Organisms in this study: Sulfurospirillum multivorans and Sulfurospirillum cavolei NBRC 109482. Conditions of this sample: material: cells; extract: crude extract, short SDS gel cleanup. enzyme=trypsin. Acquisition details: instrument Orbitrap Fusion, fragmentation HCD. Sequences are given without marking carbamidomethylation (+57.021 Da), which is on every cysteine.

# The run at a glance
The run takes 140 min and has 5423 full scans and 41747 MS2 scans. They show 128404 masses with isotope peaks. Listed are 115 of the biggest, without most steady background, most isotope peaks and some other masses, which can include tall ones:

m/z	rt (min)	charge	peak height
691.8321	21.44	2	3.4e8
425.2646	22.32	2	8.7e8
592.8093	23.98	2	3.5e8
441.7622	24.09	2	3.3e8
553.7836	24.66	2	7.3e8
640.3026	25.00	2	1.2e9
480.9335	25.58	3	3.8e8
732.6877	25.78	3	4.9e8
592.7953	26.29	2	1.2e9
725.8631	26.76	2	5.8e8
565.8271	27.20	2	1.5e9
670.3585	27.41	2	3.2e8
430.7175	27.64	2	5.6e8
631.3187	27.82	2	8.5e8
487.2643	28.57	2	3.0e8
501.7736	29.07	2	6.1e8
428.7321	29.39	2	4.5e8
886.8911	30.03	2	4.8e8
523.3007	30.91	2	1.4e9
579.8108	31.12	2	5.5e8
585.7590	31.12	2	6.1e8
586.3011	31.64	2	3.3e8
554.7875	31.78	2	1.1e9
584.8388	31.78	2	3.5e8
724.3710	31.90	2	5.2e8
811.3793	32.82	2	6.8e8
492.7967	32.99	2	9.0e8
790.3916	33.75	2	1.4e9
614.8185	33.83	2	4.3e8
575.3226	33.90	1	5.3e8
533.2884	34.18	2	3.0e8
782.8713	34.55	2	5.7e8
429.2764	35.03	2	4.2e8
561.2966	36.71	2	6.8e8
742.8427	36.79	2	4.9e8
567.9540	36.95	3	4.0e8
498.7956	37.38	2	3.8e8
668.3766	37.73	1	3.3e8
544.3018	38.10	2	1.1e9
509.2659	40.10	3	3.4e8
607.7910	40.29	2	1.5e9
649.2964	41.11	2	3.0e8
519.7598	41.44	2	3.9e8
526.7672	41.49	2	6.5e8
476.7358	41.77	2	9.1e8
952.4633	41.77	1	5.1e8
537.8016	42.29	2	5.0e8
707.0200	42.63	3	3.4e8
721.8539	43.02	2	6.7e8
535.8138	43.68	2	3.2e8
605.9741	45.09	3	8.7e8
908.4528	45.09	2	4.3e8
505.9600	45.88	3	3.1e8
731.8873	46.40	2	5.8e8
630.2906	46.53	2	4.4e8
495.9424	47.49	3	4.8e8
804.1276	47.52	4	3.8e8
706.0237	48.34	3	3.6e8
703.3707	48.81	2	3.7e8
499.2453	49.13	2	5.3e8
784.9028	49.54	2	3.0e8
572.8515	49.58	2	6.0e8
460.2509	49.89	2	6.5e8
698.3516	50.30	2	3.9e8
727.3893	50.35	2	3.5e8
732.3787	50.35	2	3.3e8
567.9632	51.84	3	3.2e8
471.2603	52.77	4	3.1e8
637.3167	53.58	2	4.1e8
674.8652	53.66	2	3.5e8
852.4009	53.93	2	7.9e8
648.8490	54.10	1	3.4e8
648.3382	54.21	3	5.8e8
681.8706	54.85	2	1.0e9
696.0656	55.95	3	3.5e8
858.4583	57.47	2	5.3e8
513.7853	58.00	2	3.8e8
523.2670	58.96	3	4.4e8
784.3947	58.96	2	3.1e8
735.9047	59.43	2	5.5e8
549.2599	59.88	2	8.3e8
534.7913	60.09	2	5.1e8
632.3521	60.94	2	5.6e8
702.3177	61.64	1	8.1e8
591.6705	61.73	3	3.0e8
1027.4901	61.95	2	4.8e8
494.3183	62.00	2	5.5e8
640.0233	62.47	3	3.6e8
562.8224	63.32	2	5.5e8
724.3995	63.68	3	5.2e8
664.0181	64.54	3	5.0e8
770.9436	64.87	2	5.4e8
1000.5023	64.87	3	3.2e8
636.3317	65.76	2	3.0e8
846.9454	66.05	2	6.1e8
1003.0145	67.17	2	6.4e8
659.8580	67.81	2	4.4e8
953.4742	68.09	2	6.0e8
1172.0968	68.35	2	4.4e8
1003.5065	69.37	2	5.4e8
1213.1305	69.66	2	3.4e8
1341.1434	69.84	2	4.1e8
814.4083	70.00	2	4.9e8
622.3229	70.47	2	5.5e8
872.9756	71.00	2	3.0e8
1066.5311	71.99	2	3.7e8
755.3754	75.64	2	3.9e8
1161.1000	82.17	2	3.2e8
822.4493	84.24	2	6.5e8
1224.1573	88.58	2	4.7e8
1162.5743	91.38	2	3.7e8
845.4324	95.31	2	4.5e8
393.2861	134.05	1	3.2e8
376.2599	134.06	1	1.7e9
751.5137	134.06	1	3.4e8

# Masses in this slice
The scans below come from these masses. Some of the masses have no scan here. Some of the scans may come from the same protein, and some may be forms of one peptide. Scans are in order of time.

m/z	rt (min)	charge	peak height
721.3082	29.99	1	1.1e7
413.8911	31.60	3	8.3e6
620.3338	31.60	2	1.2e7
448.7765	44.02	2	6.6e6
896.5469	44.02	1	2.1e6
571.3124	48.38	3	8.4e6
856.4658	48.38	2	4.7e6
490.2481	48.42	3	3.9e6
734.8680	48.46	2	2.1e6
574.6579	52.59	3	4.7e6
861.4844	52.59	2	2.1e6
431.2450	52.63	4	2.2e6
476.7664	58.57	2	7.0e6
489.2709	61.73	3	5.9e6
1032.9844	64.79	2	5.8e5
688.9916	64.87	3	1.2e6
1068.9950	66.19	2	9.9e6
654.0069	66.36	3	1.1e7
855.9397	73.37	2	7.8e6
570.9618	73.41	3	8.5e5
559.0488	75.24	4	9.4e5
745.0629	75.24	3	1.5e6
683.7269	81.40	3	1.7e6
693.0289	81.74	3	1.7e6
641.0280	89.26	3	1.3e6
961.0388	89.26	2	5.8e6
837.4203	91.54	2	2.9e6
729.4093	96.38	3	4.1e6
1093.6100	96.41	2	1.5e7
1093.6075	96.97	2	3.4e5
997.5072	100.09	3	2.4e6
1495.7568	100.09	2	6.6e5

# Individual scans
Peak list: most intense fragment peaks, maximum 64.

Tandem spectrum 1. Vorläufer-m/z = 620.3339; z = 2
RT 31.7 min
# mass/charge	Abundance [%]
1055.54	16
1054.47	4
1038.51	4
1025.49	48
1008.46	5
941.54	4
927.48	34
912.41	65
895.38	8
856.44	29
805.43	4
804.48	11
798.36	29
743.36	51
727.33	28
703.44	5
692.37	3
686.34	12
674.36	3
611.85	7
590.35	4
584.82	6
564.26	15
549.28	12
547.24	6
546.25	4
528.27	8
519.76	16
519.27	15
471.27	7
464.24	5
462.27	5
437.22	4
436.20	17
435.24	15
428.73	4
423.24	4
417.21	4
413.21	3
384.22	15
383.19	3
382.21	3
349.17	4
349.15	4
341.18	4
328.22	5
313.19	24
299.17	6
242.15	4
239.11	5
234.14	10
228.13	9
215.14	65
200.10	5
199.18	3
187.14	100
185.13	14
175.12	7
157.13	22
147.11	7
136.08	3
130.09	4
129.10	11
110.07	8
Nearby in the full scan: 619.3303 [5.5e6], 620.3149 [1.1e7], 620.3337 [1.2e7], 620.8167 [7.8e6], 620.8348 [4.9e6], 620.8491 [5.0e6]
Top candidate: ALQALGHNPYR, 99%
Marked peaks:
y1	175.12
y3	435.24
y4	549.28
y5	686.34
y6	743.36
y7	856.44
y7++	428.73
y8	927.48
y8++	464.24
y9	1055.54
y9++	528.27
y10++	584.82
b2	185.13
b3	313.19
b4	384.22
b8	805.43
y9-NH3	1038.51
y9-NH3++	519.76
b7-NH3	674.36
a2	157.13
internal-ALG	242.15
H immonium	110.07
Y immonium	136.08
Another precursor seems to contribute: TLINAYQSDSK [z=2] - y1 147.11, b2 215.14, y2 234.14, b3 328.22, y3 349.17, y4 436.20, y5 564.26, y6 727.33, y7 798.36, y8 912.41, y9 1025.49

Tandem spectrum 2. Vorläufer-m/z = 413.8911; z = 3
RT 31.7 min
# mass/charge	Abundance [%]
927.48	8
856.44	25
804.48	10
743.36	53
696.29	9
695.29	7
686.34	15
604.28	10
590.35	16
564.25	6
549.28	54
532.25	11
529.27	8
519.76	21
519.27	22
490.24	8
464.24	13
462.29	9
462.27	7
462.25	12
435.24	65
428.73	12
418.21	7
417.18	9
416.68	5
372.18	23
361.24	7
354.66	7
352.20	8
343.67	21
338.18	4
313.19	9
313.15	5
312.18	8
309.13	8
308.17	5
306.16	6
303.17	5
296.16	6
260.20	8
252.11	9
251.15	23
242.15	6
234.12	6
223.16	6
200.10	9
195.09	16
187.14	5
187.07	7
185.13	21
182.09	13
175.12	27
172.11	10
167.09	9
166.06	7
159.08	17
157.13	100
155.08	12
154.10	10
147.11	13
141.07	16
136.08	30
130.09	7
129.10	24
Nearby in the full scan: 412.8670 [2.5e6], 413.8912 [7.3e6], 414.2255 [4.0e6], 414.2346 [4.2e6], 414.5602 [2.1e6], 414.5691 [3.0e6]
Same neutral mass as scan 1, at another charge and at about the same time. Shared peaks include scan 1's y3, y4, y5, y6, y7, y7++, y8 and y8++.
Top candidate: ALQALGHNPYR, 99%
Marked peaks:
y1	175.12
y2	338.18
y3	435.24
y4	549.28
y5	686.34
y5++	343.67
y6	743.36
y6++	372.18
y7	856.44
y7++	428.73
y8	927.48
y8++	464.24
b2	185.13
b3	313.19
y3-NH3	418.21
y4-NH3	532.25
y9-NH3++	519.76
b3-NH3	296.16
a2	157.13
internal-GH-CO	167.09
internal-QA-CO	172.11
internal-GH	195.09
internal-QA	200.10
internal-LQ	242.15
internal-HN	252.11
internal-LGH	308.17
internal-GHN	309.13
Y immonium	136.08
Another precursor seems to contribute: GELHTIGATTLK [z=3] - y1 147.11, b2 187.07, y2 260.20, y3 361.24, y4 462.29, y6 590.35, y8 804.48

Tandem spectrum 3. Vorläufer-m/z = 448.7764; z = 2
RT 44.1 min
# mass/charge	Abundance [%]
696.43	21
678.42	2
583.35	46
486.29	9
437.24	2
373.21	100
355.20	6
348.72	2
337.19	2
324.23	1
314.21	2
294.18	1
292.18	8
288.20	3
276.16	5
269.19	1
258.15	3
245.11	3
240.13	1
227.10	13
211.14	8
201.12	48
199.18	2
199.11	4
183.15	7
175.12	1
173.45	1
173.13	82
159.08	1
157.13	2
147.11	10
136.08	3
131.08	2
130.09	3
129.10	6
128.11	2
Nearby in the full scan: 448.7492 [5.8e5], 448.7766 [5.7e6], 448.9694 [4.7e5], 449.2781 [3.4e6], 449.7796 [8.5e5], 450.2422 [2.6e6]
Top candidate: SIIPLPEK, 99%
Marked peaks:
y1	147.11
y2	276.16
y3	373.21
y4	486.29
y5	583.35
y5++	292.18
y6	696.43
y6++	348.72
b2	201.12
b3	314.21
y1-H2O	129.10
y1-NH3	130.09
y2-H2O	258.15
y3-H2O	355.20
y6-H2O	678.42
a2	173.13
internal-IP-CO	183.15
internal-PE-CO	199.11
internal-IP	211.14
internal-PE	227.10
internal-IIP	324.23
internal-PLPE	437.24

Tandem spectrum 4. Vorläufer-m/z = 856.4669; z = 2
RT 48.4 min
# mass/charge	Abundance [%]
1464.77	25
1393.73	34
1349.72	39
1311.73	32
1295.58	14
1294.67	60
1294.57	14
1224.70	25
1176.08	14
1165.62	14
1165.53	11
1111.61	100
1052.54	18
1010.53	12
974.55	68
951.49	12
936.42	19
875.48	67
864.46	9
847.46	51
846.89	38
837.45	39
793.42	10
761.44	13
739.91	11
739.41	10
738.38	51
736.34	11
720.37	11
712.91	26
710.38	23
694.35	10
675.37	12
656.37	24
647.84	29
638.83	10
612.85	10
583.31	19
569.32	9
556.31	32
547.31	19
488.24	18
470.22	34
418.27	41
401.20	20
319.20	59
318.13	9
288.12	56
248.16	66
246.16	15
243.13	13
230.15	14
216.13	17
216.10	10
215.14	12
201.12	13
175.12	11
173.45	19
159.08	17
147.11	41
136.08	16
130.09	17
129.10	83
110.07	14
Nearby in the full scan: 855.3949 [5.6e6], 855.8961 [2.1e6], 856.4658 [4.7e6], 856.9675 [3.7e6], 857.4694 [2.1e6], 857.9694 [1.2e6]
Top candidate: TGELSLHVNTLEVATK, 99%
Marked peaks:
y1	147.11
y2	248.16
y3	319.20
y4	418.27
y5	547.31
y7	761.44
y8	875.48
y9	974.55
y10	1111.61
y10++	556.31
y11	1224.70
y11++	612.85
y12	1311.73
y12++	656.37
y13++	712.91
b2	159.08
b3	288.12
b4	401.20
b5	488.24
b7	738.38
b8	837.45
b9	951.49
b10	1052.54
b11	1165.62
b11++	583.31
b12	1294.67
b12++	647.84
b13	1393.73
b14	1464.77
y1-H2O	129.10
y1-NH3	130.09
y2-H2O	230.15
b5-H2O	470.22
b7-H2O	720.37
b12-H2O++	638.83
a7	710.38
parent-H2O++	847.46
internal-LS	201.12
internal-TL	215.14
internal-NT	216.10
internal-EL	243.13
H immonium	110.07

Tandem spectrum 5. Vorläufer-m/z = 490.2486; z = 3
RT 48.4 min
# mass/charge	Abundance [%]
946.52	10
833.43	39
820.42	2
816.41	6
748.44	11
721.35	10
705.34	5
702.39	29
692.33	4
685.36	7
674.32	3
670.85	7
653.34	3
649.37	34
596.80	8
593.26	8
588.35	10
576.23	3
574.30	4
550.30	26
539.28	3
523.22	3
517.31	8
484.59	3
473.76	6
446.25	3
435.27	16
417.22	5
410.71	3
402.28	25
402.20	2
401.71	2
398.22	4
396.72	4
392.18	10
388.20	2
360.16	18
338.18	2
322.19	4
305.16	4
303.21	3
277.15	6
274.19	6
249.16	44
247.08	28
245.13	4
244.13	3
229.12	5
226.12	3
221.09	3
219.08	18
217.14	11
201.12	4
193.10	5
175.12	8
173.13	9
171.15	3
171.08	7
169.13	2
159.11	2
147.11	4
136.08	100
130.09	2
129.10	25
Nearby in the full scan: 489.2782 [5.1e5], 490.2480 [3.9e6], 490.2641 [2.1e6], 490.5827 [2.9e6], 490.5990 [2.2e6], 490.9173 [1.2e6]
Top candidate: YLDMIMNADVRK, 99%
Marked peaks:
y1	147.11
y2	303.21
y3	402.28
y4	517.31
y5	588.35
y6	702.39
y7	833.43
y7++	417.22
y8	946.52
y8++	473.76
y9++	539.28
y10++	596.80
y11++	653.34
b2	277.15
b3	392.18
b4	523.22
y1-H2O	129.10
y1-NH3	130.09
y6-NH3	685.36
y7-NH3	816.41
a2	249.16
internal-LD-CO	201.12
internal-MI-CO	217.14
internal-DM-CO	219.08
internal-LD	229.12
internal-MI	245.13
internal-DM	247.08
internal-LDM	360.16
Y immonium	136.08
Another precursor seems to contribute: KGYEDKVVDIFR [z=3] - y1 175.12, y2 322.19, y3 435.27, y4 550.30, b5 593.26, y5 649.37, b6 721.35, y6 748.44, b7 820.42

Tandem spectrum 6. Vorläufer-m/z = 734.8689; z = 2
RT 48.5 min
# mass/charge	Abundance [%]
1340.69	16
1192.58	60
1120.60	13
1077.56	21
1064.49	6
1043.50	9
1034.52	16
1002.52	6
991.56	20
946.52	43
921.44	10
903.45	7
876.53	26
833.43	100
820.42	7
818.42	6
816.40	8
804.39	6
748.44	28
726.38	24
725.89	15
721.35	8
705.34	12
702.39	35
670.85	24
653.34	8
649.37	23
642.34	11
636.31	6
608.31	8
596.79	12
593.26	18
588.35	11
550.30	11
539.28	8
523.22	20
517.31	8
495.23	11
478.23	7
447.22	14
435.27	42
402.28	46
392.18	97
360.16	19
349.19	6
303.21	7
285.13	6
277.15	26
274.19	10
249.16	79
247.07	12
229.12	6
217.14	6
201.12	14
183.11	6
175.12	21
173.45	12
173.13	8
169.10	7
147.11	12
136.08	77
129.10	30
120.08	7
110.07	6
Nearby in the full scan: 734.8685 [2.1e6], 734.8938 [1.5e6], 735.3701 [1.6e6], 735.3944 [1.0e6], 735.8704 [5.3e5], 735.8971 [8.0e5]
Same neutral mass as scan 5, in a different charge state and at about the same time. Shared peaks include that scan's y4, y5, y6, y7, y8, y9++, y10++ and y11++.
Top candidate: YLDMIMNADVRK, 99%
Marked peaks:
y1	147.11
y2	303.21
y3	402.28
y4	517.31
y5	588.35
y6	702.39
y7	833.43
y8	946.52
y9	1077.56
y9++	539.28
y10	1192.58
y10++	596.79
y11++	653.34
b2	277.15
b3	392.18
b4	523.22
b5	636.31
y1-H2O	129.10
y7-NH3	816.40
a2	249.16
a4	495.23
a5	608.31
internal-LD-CO	201.12
internal-LD	229.12
internal-DM	247.07
internal-LDM	360.16
Y immonium	136.08

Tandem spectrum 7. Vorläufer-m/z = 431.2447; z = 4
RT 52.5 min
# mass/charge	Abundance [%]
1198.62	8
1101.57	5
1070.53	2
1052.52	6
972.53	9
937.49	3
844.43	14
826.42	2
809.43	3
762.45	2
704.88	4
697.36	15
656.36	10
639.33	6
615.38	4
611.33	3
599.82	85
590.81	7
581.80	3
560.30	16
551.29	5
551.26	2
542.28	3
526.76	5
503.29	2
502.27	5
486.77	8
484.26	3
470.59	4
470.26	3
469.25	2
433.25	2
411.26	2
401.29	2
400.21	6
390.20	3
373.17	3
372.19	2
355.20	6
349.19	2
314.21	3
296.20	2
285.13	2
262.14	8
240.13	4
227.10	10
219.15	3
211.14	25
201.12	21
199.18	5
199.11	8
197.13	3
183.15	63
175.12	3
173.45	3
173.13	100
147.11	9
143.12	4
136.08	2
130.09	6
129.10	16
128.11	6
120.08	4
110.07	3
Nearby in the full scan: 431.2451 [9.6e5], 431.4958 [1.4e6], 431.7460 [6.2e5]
Compared with scan 3, this peptide measures about 825.41 Da heavier. The peaks in common include that scan's b2, b3 and y1. Shifted by that mass, divided by the ion's charge: scan 3's y2 to 1101.57 (y9 here), y3 to 1198.62 (y10 here), y5++ to 704.88 (y12++ here).
Top candidate: SIIPLPEKFHGLQDK, 99%
Marked peaks:
y1	147.11
y2	262.14
y3	390.20
y4	503.29
y5	560.30
y6	697.36
y6++	349.19
y7	844.43
y8	972.53
y8++	486.77
y9	1101.57
y9++	551.29
y10	1198.62
y10++	599.82
y10+++	400.21
y11++	656.36
y12++	704.88
y12+++	470.26
b2	201.12
b3	314.21
b4	411.26
y1-H2O	129.10
y1-NH3	130.09
y3-H2O	372.19
y3-NH3	373.17
y7-H2O	826.42
y10-H2O++	590.81
b3-H2O	296.20
a2	173.13
internal-IP-CO	183.15
internal-PE-CO	199.11
internal-IP	211.14
internal-PE	227.10
internal-FH	285.13
internal-PEK	355.20
internal-PEKF	502.27
internal-PEKFH	639.33
H immonium	110.07
F immonium	120.08
y12+++ 13C	470.59

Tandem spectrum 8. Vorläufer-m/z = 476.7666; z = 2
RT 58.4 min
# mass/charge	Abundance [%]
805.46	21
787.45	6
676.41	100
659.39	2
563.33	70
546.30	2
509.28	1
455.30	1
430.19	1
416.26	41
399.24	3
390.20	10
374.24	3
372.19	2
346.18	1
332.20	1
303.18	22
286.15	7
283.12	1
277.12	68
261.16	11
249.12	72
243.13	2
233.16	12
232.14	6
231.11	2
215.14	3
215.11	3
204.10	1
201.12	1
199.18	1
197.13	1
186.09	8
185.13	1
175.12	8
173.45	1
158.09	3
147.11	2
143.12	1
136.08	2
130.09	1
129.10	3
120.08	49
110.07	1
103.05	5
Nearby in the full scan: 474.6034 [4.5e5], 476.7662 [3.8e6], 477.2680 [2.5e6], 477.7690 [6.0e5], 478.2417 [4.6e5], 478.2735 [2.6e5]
Top candidate: FELFIAGR, 99%
Marked peaks:
y1	175.12
y2	232.14
y3	303.18
y4	416.26
y5	563.33
y6	676.41
y7	805.46
b2	277.12
b3	390.20
y1-NH3	158.09
y2-NH3	215.11
y3-NH3	286.15
y4-NH3	399.24
y5-NH3	546.30
y6-NH3	659.39
y7-H2O	787.45
b3-H2O	372.19
a2	249.12
internal-IA	185.13
internal-EL-CO	215.14
internal-LF-CO	233.16
internal-EL	243.13
internal-LF	261.16
internal-FIA	332.20
internal-LFI	374.24
F immonium	120.08

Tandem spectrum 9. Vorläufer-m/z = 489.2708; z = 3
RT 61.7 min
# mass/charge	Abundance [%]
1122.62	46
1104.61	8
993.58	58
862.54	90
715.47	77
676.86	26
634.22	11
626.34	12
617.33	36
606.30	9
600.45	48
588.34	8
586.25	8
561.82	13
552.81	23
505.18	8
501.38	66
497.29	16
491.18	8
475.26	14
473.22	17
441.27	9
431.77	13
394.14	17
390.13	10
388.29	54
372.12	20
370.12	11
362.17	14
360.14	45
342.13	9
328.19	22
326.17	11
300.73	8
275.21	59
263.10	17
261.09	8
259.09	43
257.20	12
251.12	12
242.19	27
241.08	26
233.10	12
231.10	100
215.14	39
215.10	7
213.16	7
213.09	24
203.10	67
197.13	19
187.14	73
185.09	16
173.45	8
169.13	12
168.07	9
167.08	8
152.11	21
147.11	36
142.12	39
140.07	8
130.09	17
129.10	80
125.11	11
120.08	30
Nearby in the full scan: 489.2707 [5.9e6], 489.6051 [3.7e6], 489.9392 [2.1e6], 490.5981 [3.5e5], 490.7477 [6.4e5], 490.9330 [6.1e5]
Top candidate: LTEEMFDVLLKK, 99%
Marked peaks:
y1	147.11
y2	275.21
y3	388.29
y4	501.38
y5	600.45
y5++	300.73
y6	715.47
y7	862.54
y7++	431.77
y8	993.58
y8++	497.29
y9	1122.62
y9++	561.82
y10++	626.34
y11++	676.86
b2	215.14
b4	473.22
y1-H2O	129.10
y1-NH3	130.09
y2-H2O	257.20
y9-H2O	1104.61
y9-H2O++	552.81
y10-H2O++	617.33
b2-H2O	197.13
b3-H2O	326.17
b5-H2O	586.25
a2	187.14
internal-TE-CO	203.10
internal-TE-H2O	213.09
internal-VL	213.16
internal-DV	215.10
internal-TE	231.10
internal-EM-CO	233.10
internal-EE-H2O	241.08
internal-LK	242.19
internal-EE	259.09
internal-EM	261.09
internal-FD	263.10
internal-DVL	328.19
internal-TEE-H2O	342.13
internal-TEE	360.14
internal-FDV	362.17
internal-EEM-H2O	372.12
internal-EEM	390.13
internal-MFD	394.14
internal-DVLL	441.27
internal-FDVL	475.26
internal-TEEM	491.18
F immonium	120.08

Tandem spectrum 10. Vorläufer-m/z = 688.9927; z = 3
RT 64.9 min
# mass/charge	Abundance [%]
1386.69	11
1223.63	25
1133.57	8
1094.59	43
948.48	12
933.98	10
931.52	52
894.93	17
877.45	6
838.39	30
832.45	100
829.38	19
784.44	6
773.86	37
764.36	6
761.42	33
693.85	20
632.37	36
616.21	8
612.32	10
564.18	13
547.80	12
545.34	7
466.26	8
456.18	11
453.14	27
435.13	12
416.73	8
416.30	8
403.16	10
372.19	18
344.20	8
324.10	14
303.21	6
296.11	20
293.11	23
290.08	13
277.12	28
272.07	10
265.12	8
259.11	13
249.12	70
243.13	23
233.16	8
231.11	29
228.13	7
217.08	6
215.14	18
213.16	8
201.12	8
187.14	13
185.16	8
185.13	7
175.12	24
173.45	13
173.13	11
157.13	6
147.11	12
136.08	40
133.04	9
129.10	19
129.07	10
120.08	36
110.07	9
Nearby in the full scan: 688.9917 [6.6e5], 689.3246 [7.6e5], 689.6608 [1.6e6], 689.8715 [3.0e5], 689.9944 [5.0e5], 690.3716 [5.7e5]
Top candidate: EFLECYEYVAESELKR, 99%
Marked peaks:
y1	175.12
y2	303.21
y3	416.30
y4	545.34
y5	632.37
y6	761.42
y7	832.45
y7++	416.73
y8	931.52
y8++	466.26
y9	1094.59
y9++	547.80
y10	1223.63
y10++	612.32
y11	1386.69
y11++	693.85
y12++	773.86
y13++	838.39
y14++	894.93
b2	277.12
y13-H2O++	829.38
b2-H2O	259.11
b3-H2O	372.19
a2	249.12
internal-LE-CO	215.14
internal-ES	217.08
internal-LE	243.13
internal-YE-CO	265.12
internal-EC-H2O	272.07
internal-EC	290.08
internal-YE	293.11
internal-CY-CO	296.11
internal-CY	324.10
internal-LEC	403.16
internal-ECY-H2O	435.13
internal-ECY	453.14
internal-YEY	456.18
internal-CYEY	616.21
F immonium	120.08
C(cam) immonium	133.04
Y immonium	136.08

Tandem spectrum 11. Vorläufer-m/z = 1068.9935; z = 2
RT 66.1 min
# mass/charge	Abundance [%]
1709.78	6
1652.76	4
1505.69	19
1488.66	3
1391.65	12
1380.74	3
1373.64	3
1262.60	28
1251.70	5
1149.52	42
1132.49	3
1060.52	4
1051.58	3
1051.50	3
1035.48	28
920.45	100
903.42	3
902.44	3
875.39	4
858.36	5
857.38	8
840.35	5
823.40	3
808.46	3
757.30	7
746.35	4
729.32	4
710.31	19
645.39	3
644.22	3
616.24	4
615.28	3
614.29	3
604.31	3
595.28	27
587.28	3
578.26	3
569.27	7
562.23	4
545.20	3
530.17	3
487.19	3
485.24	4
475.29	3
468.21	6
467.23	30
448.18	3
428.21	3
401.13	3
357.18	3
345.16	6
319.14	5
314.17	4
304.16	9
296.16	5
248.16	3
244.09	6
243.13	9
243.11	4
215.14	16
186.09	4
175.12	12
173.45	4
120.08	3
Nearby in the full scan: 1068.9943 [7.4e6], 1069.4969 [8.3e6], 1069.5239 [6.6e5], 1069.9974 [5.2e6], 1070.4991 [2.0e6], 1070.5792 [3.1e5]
Top candidate: EIANGFNELNDPLDQYER, 99%
Marked peaks:
y1	175.12
y2	304.16
y3	467.23
y4	595.28
y5	710.31
y6	823.40
y7	920.45
y8	1035.48
y9	1149.52
y10	1262.60
y11	1391.65
y12	1505.69
y13	1652.76
y14	1709.78
b2	243.13
b3	314.17
b4	428.21
b5	485.24
b7	746.35
b8	875.39
y4-NH3	578.26
y7-H2O	902.44
y7-NH3	903.42
y9-NH3	1132.49
y11-H2O	1373.64
y12-NH3	1488.66
b3-H2O	296.16
b5-NH3	468.21
b6-H2O	614.29
b6-NH3	615.28
b7-NH3	729.32
b8-H2O	857.38
b8-NH3	858.36
a2	215.14
internal-AN	186.09
internal-ANG	243.11
internal-NE	244.09
internal-NGF	319.14
internal-NEL	357.18
internal-GFNE	448.18
F immonium	120.08

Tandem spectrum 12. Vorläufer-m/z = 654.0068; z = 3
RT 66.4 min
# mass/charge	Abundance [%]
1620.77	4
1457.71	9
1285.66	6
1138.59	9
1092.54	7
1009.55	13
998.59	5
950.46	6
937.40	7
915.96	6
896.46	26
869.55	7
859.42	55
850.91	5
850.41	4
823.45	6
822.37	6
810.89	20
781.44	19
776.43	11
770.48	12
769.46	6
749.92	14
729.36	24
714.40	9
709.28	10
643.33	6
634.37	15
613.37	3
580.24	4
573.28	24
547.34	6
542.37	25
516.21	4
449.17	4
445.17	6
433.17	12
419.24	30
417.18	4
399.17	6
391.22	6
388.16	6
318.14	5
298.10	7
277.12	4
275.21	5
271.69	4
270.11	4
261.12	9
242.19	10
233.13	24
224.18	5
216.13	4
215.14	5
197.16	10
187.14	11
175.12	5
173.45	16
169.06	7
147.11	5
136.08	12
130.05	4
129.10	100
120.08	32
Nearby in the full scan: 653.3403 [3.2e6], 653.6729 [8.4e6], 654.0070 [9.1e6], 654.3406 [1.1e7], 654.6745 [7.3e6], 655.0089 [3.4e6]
Top candidate: KLPYGDFEIDFSKPFR at M+1, 99%
Marked peaks:
y1	175.12
y3	419.24
y4	547.34
y5	634.37
y6	781.44
y6++	391.22
y7	896.46
y8	1009.55
y9	1138.59
y10	1285.66
y10++	643.33
y12	1457.71
y12++	729.36
y13	1620.77
y13++	810.89
y14++	859.42
y14+++	573.28
y15++	915.96
b2	242.19
b8	950.46
y14-H2O++	850.41
b2-H2O	224.18
internal-SK	216.13
internal-PY-CO	233.13
internal-PY	261.12
internal-FE	277.12
internal-PYG	318.14
internal-PYGD	433.17
internal-GDFE	449.17
internal-PYGDF	580.24
internal-PYGDFE	709.28
F immonium	120.08
Y immonium	136.08
y14-H2O++ 13C	850.91

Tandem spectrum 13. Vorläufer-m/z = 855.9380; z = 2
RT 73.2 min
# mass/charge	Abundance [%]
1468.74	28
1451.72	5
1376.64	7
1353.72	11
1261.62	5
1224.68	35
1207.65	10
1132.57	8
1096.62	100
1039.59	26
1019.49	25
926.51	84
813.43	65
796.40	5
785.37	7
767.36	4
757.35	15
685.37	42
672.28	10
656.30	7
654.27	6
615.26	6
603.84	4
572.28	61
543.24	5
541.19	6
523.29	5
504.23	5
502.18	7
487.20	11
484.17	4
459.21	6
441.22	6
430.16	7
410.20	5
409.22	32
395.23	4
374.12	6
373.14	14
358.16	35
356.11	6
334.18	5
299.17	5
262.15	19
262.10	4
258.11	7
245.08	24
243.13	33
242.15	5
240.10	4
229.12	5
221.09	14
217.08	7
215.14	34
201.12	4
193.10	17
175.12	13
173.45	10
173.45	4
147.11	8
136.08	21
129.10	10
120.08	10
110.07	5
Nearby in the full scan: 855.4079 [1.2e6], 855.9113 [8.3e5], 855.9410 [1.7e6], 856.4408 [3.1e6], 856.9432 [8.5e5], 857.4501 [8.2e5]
Top candidate: IEDEQGLLQIYFSR, 99%
Marked peaks:
y1	175.12
y2	262.15
y3	409.22
y4	572.28
y5	685.37
y6	813.43
y7	926.51
y8	1039.59
y9	1096.62
y10	1224.68
y11	1353.72
y12	1468.74
b2	243.13
b3	358.16
b4	487.20
b5	615.26
b6	672.28
b7	785.37
y6-NH3	796.40
y10-NH3	1207.65
y10-H2O++	603.84
y12-NH3	1451.72
b6-H2O	654.27
b7-H2O	767.36
a2	215.14
a4	459.21
internal-ED-CO	217.08
internal-EQ-H2O	240.10
internal-LQ	242.15
internal-ED	245.08
internal-EQ	258.11
internal-QGL	299.17
internal-EDE-H2O	356.11
internal-DEQ	373.14
internal-EDE	374.12
internal-DEQG	430.16
internal-EDEQ	502.18
F immonium	120.08
Y immonium	136.08
Another precursor seems to contribute: GYLDELYVTSQYMK [z=2] - y1 147.11, b2 221.09, b3 334.18, y3 441.22, y5 656.30, y6 757.35, y8 1019.49, y9 1132.57, y10 1261.62, y11 1376.64

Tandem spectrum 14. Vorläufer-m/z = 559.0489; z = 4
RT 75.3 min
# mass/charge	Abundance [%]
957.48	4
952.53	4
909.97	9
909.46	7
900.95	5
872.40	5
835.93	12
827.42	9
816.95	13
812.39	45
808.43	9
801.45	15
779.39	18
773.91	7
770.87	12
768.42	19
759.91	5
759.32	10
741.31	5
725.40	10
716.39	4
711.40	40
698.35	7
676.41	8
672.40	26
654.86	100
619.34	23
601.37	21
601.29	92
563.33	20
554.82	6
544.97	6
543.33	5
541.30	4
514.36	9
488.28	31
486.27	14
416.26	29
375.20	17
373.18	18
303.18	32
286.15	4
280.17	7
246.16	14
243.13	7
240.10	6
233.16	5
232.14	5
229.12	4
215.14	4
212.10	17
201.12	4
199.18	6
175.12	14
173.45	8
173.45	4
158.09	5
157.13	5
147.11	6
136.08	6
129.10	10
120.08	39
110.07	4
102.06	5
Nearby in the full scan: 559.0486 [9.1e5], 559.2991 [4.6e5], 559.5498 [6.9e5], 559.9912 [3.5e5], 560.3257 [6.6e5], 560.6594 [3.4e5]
Against scan 8, the neutral mass is about 1280.65 Da heavier. Recurring here: that scan's y1, y2, y3, y4, y5 and y6.
Top candidate: RSEIDPNIAERFELFIAGR, 99%
Marked peaks:
y1	175.12
y2	232.14
y3	303.18
y4	416.26
y5	563.33
y6	676.41
y8	952.53
y9++	554.82
y10++	619.34
y11++	654.86
y12++	711.40
y13++	768.42
y14++	816.95
y14+++	544.97
b3	373.18
b4	486.27
b5	601.29
b6	698.35
b7	812.39
b13++	779.39
b14++	835.93
b15++	909.46
y1-NH3	158.09
y3-NH3	286.15
y13-NH3++	759.91
y14-NH3++	808.43
b13-NH3++	770.87
b14-NH3++	827.42
b15-NH3++	900.95
internal-ID-CO	201.12
internal-PN	212.10
internal-EI-CO	215.14
internal-ID	229.12
internal-EI	243.13
E immonium	102.06
F immonium	120.08
b15++ 13C	909.97

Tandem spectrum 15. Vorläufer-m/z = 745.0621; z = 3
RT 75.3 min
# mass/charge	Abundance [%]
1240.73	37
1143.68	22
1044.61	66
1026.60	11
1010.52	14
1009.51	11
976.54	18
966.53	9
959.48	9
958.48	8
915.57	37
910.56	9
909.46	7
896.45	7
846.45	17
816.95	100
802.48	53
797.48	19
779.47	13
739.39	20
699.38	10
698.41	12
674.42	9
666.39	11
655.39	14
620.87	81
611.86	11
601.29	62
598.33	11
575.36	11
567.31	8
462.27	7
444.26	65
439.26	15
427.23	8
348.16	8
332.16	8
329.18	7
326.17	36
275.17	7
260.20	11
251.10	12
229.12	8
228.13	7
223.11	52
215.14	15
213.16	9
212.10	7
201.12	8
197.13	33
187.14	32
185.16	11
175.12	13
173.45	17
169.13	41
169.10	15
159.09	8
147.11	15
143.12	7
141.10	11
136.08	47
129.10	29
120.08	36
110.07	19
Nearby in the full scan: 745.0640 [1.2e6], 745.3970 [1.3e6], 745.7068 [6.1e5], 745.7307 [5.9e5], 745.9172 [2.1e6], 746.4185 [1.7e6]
Same neutral mass as scan 14, in a different charge state and at about the same time. Shared peaks include scan 14's b5, b15++, y1 and y14++.
Top candidate: RSEIDPNIAERFELFIAGR, 60%
Marked peaks:
y1	175.12
y14++	816.95
b5	601.29
b15++	909.46
parent-NH3+++	739.39
F immonium	120.08

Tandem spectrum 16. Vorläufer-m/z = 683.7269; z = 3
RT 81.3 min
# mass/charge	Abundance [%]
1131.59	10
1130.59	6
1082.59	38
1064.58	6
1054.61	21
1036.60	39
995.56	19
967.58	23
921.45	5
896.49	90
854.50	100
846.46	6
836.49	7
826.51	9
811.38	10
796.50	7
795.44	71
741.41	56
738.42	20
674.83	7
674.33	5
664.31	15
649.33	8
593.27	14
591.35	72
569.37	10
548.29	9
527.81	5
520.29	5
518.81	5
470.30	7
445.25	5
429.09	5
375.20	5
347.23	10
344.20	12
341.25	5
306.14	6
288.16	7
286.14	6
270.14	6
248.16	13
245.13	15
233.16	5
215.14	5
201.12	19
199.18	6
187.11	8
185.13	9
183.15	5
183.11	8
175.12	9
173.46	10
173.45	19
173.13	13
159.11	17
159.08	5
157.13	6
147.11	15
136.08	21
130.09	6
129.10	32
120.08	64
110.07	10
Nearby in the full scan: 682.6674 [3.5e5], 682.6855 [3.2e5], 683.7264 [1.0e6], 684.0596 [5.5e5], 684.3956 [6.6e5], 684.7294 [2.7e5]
Top candidate: KLVEVGDIISVTGFPFVTK, 99%
Marked peaks:
y1	147.11
y2	248.16
y3	347.23
y5	591.35
y6	738.42
y7	795.44
y8	896.49
y9	995.56
y10	1082.59
b3	341.25
b4	470.30
b5	569.37
b7	741.41
b8	854.50
b9	967.58
b10	1054.61
b10++	527.81
y1-H2O	129.10
y1-NH3	130.09
y10-H2O	1064.58
b8-H2O	836.49
b10-H2O	1036.60
b10-H2O++	518.81
a8	826.51
internal-TG	159.08
internal-SV-CO	159.11
internal-IS-CO	173.13
internal-IS-H2O	183.11
internal-SV	187.11
internal-IS	201.12
internal-FP	245.13
internal-SVT-H2O	270.14
internal-EVG	286.14
internal-SVT	288.16
internal-TGF	306.14
internal-PFV	344.20
internal-PFVT	445.25
F immonium	120.08

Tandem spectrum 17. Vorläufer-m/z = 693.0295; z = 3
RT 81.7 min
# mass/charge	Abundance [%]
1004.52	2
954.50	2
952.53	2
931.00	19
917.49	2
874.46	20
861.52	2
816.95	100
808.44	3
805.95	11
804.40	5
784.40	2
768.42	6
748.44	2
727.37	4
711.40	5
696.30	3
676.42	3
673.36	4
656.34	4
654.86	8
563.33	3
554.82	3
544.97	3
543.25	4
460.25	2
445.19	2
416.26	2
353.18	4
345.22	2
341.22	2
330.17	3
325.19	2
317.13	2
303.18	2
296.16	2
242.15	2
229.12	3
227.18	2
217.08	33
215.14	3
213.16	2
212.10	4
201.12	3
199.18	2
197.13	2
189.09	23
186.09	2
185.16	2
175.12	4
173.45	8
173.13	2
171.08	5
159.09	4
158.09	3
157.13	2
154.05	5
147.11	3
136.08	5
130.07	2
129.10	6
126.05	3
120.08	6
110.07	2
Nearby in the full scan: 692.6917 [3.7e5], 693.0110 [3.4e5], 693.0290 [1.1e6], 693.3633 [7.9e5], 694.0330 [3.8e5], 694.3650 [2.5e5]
Relative to scan 14, the neutral mass is about 156.10 Da lighter. Recurring here: that scan's y5, y6, y8, y9++, y11++, y12++, y13++ and y14++. Shifted by that mass: scan 14's b3 to 217.08 (b2 here), b4 to 330.17 (b3 here), b5 to 445.19 (b4 here).
Top candidate: SEIDPNIAERFELFIAGR, 99%
Marked peaks:
y1	175.12
y3	303.18
y4	416.26
y5	563.33
y6	676.42
y8	952.53
y9++	554.82
y11++	654.86
y12++	711.40
y13++	768.42
y14++	816.95
y15++	874.46
y16++	931.00
b2	217.08
b3	330.17
b4	445.19
y1-NH3	158.09
y14-NH3++	808.44
a2	189.09
internal-ID-CO	201.12
internal-PN	212.10
internal-ID	229.12
internal-IAG	242.15
internal-PNI	325.19
F immonium	120.08

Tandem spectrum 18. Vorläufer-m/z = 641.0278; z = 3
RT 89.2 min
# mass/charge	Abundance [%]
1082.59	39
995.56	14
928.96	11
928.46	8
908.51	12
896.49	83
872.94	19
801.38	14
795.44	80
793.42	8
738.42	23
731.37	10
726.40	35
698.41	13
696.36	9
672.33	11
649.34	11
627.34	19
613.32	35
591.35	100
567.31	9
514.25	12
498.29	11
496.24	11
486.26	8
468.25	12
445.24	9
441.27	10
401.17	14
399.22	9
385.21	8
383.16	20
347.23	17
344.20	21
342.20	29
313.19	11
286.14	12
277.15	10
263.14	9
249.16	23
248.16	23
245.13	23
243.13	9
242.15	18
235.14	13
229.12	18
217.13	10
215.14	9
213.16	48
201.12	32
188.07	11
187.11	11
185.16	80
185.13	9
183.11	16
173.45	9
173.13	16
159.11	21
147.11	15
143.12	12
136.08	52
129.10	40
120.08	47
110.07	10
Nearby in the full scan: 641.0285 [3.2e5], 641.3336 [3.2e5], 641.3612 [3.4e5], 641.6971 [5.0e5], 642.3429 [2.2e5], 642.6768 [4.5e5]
Against scan 16, this peptide measures about 128.10 Da lighter. Shared peaks include that scan's y2, y3, y5, y6, y7, y8, y9 and y10. Shifted by that mass: that scan's b3 to 213.16 (b2 here), b4 to 342.20 (b3 here), b5 to 441.27 (b4 here), b7 to 613.32 (b6 here), b8 to 726.40 (b7 here).
Top candidate: LVEVGDIISVTGFPFVTK, 99%
Marked peaks:
y1	147.11
y2	248.16
y3	347.23
y5	591.35
y6	738.42
y7	795.44
y8	896.49
y9	995.56
y10	1082.59
b2	213.16
b3	342.20
b4	441.27
b5	498.29
b6	613.32
b7	726.40
y1-H2O	129.10
b9-H2O	908.51
a2	185.16
a7	698.41
internal-SV-CO	159.11
internal-IS-CO	173.13
internal-IS-H2O	183.11
internal-SV	187.11
internal-IS	201.12
internal-FP-CO	217.13
internal-VE	229.12
internal-FP	245.13
internal-EVG	286.14
internal-PFV	344.20
internal-VEVG	385.21
internal-GDII	399.22
internal-EVGD	401.17
internal-PFVT	445.24
F immonium	120.08

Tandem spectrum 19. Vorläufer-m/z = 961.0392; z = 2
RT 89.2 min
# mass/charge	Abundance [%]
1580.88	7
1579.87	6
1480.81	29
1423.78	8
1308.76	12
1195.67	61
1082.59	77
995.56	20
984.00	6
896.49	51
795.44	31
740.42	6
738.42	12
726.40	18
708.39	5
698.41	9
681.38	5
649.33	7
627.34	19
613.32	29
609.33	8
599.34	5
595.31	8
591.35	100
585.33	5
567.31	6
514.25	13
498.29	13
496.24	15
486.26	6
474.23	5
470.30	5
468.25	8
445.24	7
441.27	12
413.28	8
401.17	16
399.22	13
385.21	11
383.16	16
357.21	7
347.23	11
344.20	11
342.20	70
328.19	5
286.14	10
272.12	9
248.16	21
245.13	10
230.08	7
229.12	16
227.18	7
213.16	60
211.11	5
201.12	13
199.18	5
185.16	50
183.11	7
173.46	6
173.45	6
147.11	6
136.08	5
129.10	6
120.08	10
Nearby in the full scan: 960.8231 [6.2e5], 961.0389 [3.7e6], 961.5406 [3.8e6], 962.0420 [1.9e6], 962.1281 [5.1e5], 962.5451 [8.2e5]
Same neutral mass as scan 18, in a different charge state and at about the same time. The peaks in common include that scan's y2, y3, y5, y6, y7, y8, y9 and y10.
Top candidate: LVEVGDIISVTGFPFVTK, 99%
Marked peaks:
y1	147.11
y2	248.16
y3	347.23
y5	591.35
y6	738.42
y7	795.44
y8	896.49
y9	995.56
y10	1082.59
y11	1195.67
y12	1308.76
y13	1423.78
y14	1480.81
y15	1579.87
b2	213.16
b3	342.20
b4	441.27
b5	498.29
b6	613.32
b7	726.40
y1-H2O	129.10
b6-H2O	595.31
b7-H2O	708.39
a2	185.16
a4	413.28
a5	470.30
a6	585.33
a7	698.41
internal-IS-H2O	183.11
internal-II-CO	199.18
internal-IS	201.12
internal-VE-H2O	211.11
internal-II	227.18
internal-VE	229.12
internal-FP	245.13
internal-VGD	272.12
internal-EVG	286.14
internal-VEV	328.19
internal-PFV	344.20
internal-VEVG	385.21
internal-GDII	399.22
internal-EVGD	401.17
internal-PFVT	445.24
F immonium	120.08
y15 13C	1580.88

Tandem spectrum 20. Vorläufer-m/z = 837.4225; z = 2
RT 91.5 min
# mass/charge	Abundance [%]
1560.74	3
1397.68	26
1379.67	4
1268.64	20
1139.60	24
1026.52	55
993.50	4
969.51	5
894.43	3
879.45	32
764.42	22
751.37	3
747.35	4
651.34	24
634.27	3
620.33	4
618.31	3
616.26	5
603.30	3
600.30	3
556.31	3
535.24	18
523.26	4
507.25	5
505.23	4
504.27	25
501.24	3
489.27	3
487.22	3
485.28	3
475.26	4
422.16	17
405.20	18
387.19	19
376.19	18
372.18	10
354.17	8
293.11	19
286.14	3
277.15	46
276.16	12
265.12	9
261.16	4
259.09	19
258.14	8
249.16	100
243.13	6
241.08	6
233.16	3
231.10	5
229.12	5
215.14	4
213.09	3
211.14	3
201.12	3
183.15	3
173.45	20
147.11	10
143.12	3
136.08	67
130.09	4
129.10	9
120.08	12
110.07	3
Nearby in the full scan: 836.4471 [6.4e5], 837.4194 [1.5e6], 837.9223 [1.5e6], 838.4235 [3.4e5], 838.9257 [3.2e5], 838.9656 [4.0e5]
Top candidate: LYEELFDLFVEEK, 99%
Marked peaks:
y1	147.11
y2	276.16
y3	405.20
y4	504.27
y5	651.34
y6	764.42
y7	879.45
y8	1026.52
y9	1139.60
y10	1268.64
y11	1397.68
y12	1560.74
b2	277.15
b4	535.24
y1-H2O	129.10
y1-NH3	130.09
y2-H2O	258.14
y3-H2O	387.19
y11-H2O	1379.67
a2	249.16
a4	507.25
internal-DL-CO	201.12
internal-EL-CO	215.14
internal-DL	229.12
internal-EE-CO	231.10
internal-LF-CO	233.16
internal-EE-H2O	241.08
internal-EL	243.13
internal-EE	259.09
internal-LF	261.16
internal-YE-CO	265.12
internal-YE	293.11
internal-EEL-H2O	354.17
internal-EEL	372.18
internal-LFD	376.19
internal-YEE	422.16
internal-DLFV	475.26
internal-LFDL	489.27
internal-ELFD	505.23
internal-FDLF	523.26
F immonium	120.08
Y immonium	136.08

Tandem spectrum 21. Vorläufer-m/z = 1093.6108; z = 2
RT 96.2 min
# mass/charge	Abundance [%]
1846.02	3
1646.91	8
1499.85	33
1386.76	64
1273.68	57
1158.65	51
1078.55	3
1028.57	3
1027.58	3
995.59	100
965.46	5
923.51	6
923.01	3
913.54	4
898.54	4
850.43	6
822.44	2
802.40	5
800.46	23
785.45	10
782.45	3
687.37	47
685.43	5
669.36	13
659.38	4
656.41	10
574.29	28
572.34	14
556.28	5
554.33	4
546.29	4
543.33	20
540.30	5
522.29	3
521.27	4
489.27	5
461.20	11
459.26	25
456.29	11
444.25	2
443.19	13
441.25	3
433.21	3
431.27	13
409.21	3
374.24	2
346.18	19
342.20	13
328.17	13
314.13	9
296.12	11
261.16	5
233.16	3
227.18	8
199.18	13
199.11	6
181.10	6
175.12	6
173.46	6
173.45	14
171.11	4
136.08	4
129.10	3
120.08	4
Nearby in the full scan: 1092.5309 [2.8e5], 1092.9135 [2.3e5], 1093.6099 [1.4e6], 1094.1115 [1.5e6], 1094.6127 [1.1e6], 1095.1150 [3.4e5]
Top candidate: LIDPTFIIDYPIEISPLAR, 99%
Marked peaks:
y1	175.12
y4	456.29
y5	543.33
y6	656.41
y7	785.45
y8	898.54
y9	995.59
y10	1158.65
y11	1273.68
y12	1386.76
y13	1499.85
y14	1646.91
y16++	923.01
b2	227.18
b3	342.20
b5	540.30
b6	687.37
b7	800.46
b8	913.54
b9	1028.57
b5-H2O	522.29
b6-H2O	669.36
b7-H2O	782.45
a2	199.18
a6	659.38
internal-PT-CO	171.11
internal-PT-H2O	181.10
internal-PT	199.11
internal-FI-CO	233.16
internal-FI	261.16
internal-DPT-H2O	296.12
internal-DPT	314.13
internal-PTF-H2O	328.17
internal-PTF	346.18
internal-FII	374.24
internal-PTFI	459.26
internal-DPTF	461.20
internal-FIID	489.27
internal-PTFII	572.34
F immonium	120.08
Y immonium	136.08
y16++ 13C	923.51

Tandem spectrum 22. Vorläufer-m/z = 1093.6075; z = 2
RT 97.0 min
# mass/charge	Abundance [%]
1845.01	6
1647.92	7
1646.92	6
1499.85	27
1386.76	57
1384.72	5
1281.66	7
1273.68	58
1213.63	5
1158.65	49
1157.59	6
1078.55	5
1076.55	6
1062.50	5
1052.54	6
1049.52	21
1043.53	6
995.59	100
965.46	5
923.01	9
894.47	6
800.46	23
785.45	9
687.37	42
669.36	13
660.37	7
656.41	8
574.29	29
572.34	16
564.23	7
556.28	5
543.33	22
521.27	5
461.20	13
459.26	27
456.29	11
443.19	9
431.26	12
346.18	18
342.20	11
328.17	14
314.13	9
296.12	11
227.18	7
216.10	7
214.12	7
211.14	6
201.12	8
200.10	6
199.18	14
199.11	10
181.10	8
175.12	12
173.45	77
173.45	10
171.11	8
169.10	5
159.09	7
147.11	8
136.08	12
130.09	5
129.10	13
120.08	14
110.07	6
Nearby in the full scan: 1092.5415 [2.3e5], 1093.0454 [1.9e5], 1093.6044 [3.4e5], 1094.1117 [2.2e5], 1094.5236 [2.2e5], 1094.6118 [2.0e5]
The same precursor as scan 21. Recurring here: scan 21's y7, y9, y10, y11, y12, y13, y14 and y16++.
Top candidate: LIDPTFIIDYPIEISPLAR, 99%
Marked peaks:
y1	175.12
y4	456.29
y5	543.33
y6	656.41
y7	785.45
y9	995.59
y10	1158.65
y11	1273.68
y12	1386.76
y13	1499.85
y14	1646.92
y16	1845.01
y16++	923.01
b2	227.18
b3	342.20
b6	687.37
b7	800.46
b6-H2O	669.36
a2	199.18
internal-PT-CO	171.11
internal-PT-H2O	181.10
internal-PT	199.11
internal-IS	201.12
internal-PI	211.14
internal-DPT-H2O	296.12
internal-DPT	314.13
internal-PTF-H2O	328.17
internal-PTF	346.18
internal-PTFI	459.26
internal-DPTF	461.20
internal-PTFII	572.34
F immonium	120.08
Y immonium	136.08
y14 13C	1647.92

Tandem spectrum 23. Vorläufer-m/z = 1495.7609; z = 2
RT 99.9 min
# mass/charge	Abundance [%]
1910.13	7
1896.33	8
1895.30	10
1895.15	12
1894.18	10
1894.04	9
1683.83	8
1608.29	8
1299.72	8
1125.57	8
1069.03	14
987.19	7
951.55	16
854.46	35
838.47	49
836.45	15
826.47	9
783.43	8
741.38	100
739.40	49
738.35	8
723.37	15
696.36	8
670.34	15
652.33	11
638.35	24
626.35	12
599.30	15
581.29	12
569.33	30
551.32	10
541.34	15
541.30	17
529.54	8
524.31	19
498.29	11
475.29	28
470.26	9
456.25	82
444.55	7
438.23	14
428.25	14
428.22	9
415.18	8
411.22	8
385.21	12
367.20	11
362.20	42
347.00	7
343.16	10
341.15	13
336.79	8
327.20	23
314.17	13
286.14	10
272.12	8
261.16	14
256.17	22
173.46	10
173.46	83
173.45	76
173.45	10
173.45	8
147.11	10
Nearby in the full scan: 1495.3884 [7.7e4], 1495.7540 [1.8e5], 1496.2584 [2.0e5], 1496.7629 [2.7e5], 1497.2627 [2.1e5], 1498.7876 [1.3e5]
Top candidate: AALAEIGDIPDQILDDCTQIVTYITNK, 99%
Marked peaks:
y1	147.11
y2	261.16
y3	362.20
y4	475.29
y5	638.35
y6	739.40
y7	838.47
y8	951.55
y14	1683.83
y18++	1069.03
y19++	1125.57
b3	256.17
b4	327.20
b5	456.25
b6	569.33
b7	626.35
b8	741.38
b9	854.46
b5-H2O	438.23
b6-H2O	551.32
b8-H2O	723.37
b9-H2O	836.45
a5	428.25
a6	541.34
a9	826.47
internal-IGD	286.14
internal-LAE	314.17
internal-PDQ	341.15
internal-ALAE	385.21
internal-EIGD	415.18
internal-DQIL	470.26

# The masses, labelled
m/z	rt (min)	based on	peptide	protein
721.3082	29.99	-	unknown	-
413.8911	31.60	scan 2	ALQALGHNPYR	lysS
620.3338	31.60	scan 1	ALQALGHNPYR	lysS
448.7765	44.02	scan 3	SIIPLPEK	lysS
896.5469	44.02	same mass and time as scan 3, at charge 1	SIIPLPEK	lysS
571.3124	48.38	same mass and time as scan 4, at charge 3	TGELSLHVNTLEVATK	lysS
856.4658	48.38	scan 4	TGELSLHVNTLEVATK	lysS
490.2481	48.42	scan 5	YLDMIMNADVRK	lysS
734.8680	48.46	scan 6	YLDMIMNADVRK	lysS
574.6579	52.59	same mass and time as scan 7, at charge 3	SIIPLPEKFHGLQDK	lysS
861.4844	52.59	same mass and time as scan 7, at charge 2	SIIPLPEKFHGLQDK	lysS
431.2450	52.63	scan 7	SIIPLPEKFHGLQDK	lysS
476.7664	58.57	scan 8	FELFIAGR	lysS
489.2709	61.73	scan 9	LTEEMFDVLLKK	lysS
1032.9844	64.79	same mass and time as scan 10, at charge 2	EFLECYEYVAESELKR	lysS
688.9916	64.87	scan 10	EFLECYEYVAESELKR	lysS
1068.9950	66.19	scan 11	EIANGFNELNDPLDQYER	lysS
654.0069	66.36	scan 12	KLPYGDFEIDFSKPFR at M+1	lysS
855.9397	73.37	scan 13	IEDEQGLLQIYFSR	lysS
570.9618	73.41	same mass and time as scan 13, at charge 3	IEDEQGLLQIYFSR	lysS
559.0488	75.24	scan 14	RSEIDPNIAERFELFIAGR	lysS
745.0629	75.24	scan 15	RSEIDPNIAERFELFIAGR (uncertain)	lysS, if the peptide is right
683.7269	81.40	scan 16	KLVEVGDIISVTGFPFVTK	lysS
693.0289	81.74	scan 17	SEIDPNIAERFELFIAGR	lysS
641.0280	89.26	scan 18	LVEVGDIISVTGFPFVTK	lysS
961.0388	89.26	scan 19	LVEVGDIISVTGFPFVTK	lysS
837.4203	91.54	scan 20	LYEELFDLFVEEK	lysS
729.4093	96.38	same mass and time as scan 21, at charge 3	LIDPTFIIDYPIEISPLAR	lysS
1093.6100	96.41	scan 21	LIDPTFIIDYPIEISPLAR	lysS
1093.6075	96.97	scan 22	LIDPTFIIDYPIEISPLAR	lysS
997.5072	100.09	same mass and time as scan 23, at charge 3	AALAEIGDIPDQILDDCTQIVTYITNK	lysS
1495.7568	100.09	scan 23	AALAEIGDIPDQILDDCTQIVTYITNK	lysS

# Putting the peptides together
- Scans 1, 2, 3, 4, 5, 6, 7, 8, 9, 10, 11, 12, 13, 14, 16, 17, 18, 19, 20, 21, 22 and 23: 18 peptides of Lysine--tRNA ligase (lysS, A0AA86DXG0). These scans cover residues 17-27, 38-53, 79-92, 105-154, 162-173, 284-295, 301-316, 322-348 and 361-429 of its 508 residues. Scan 15 may belong here too.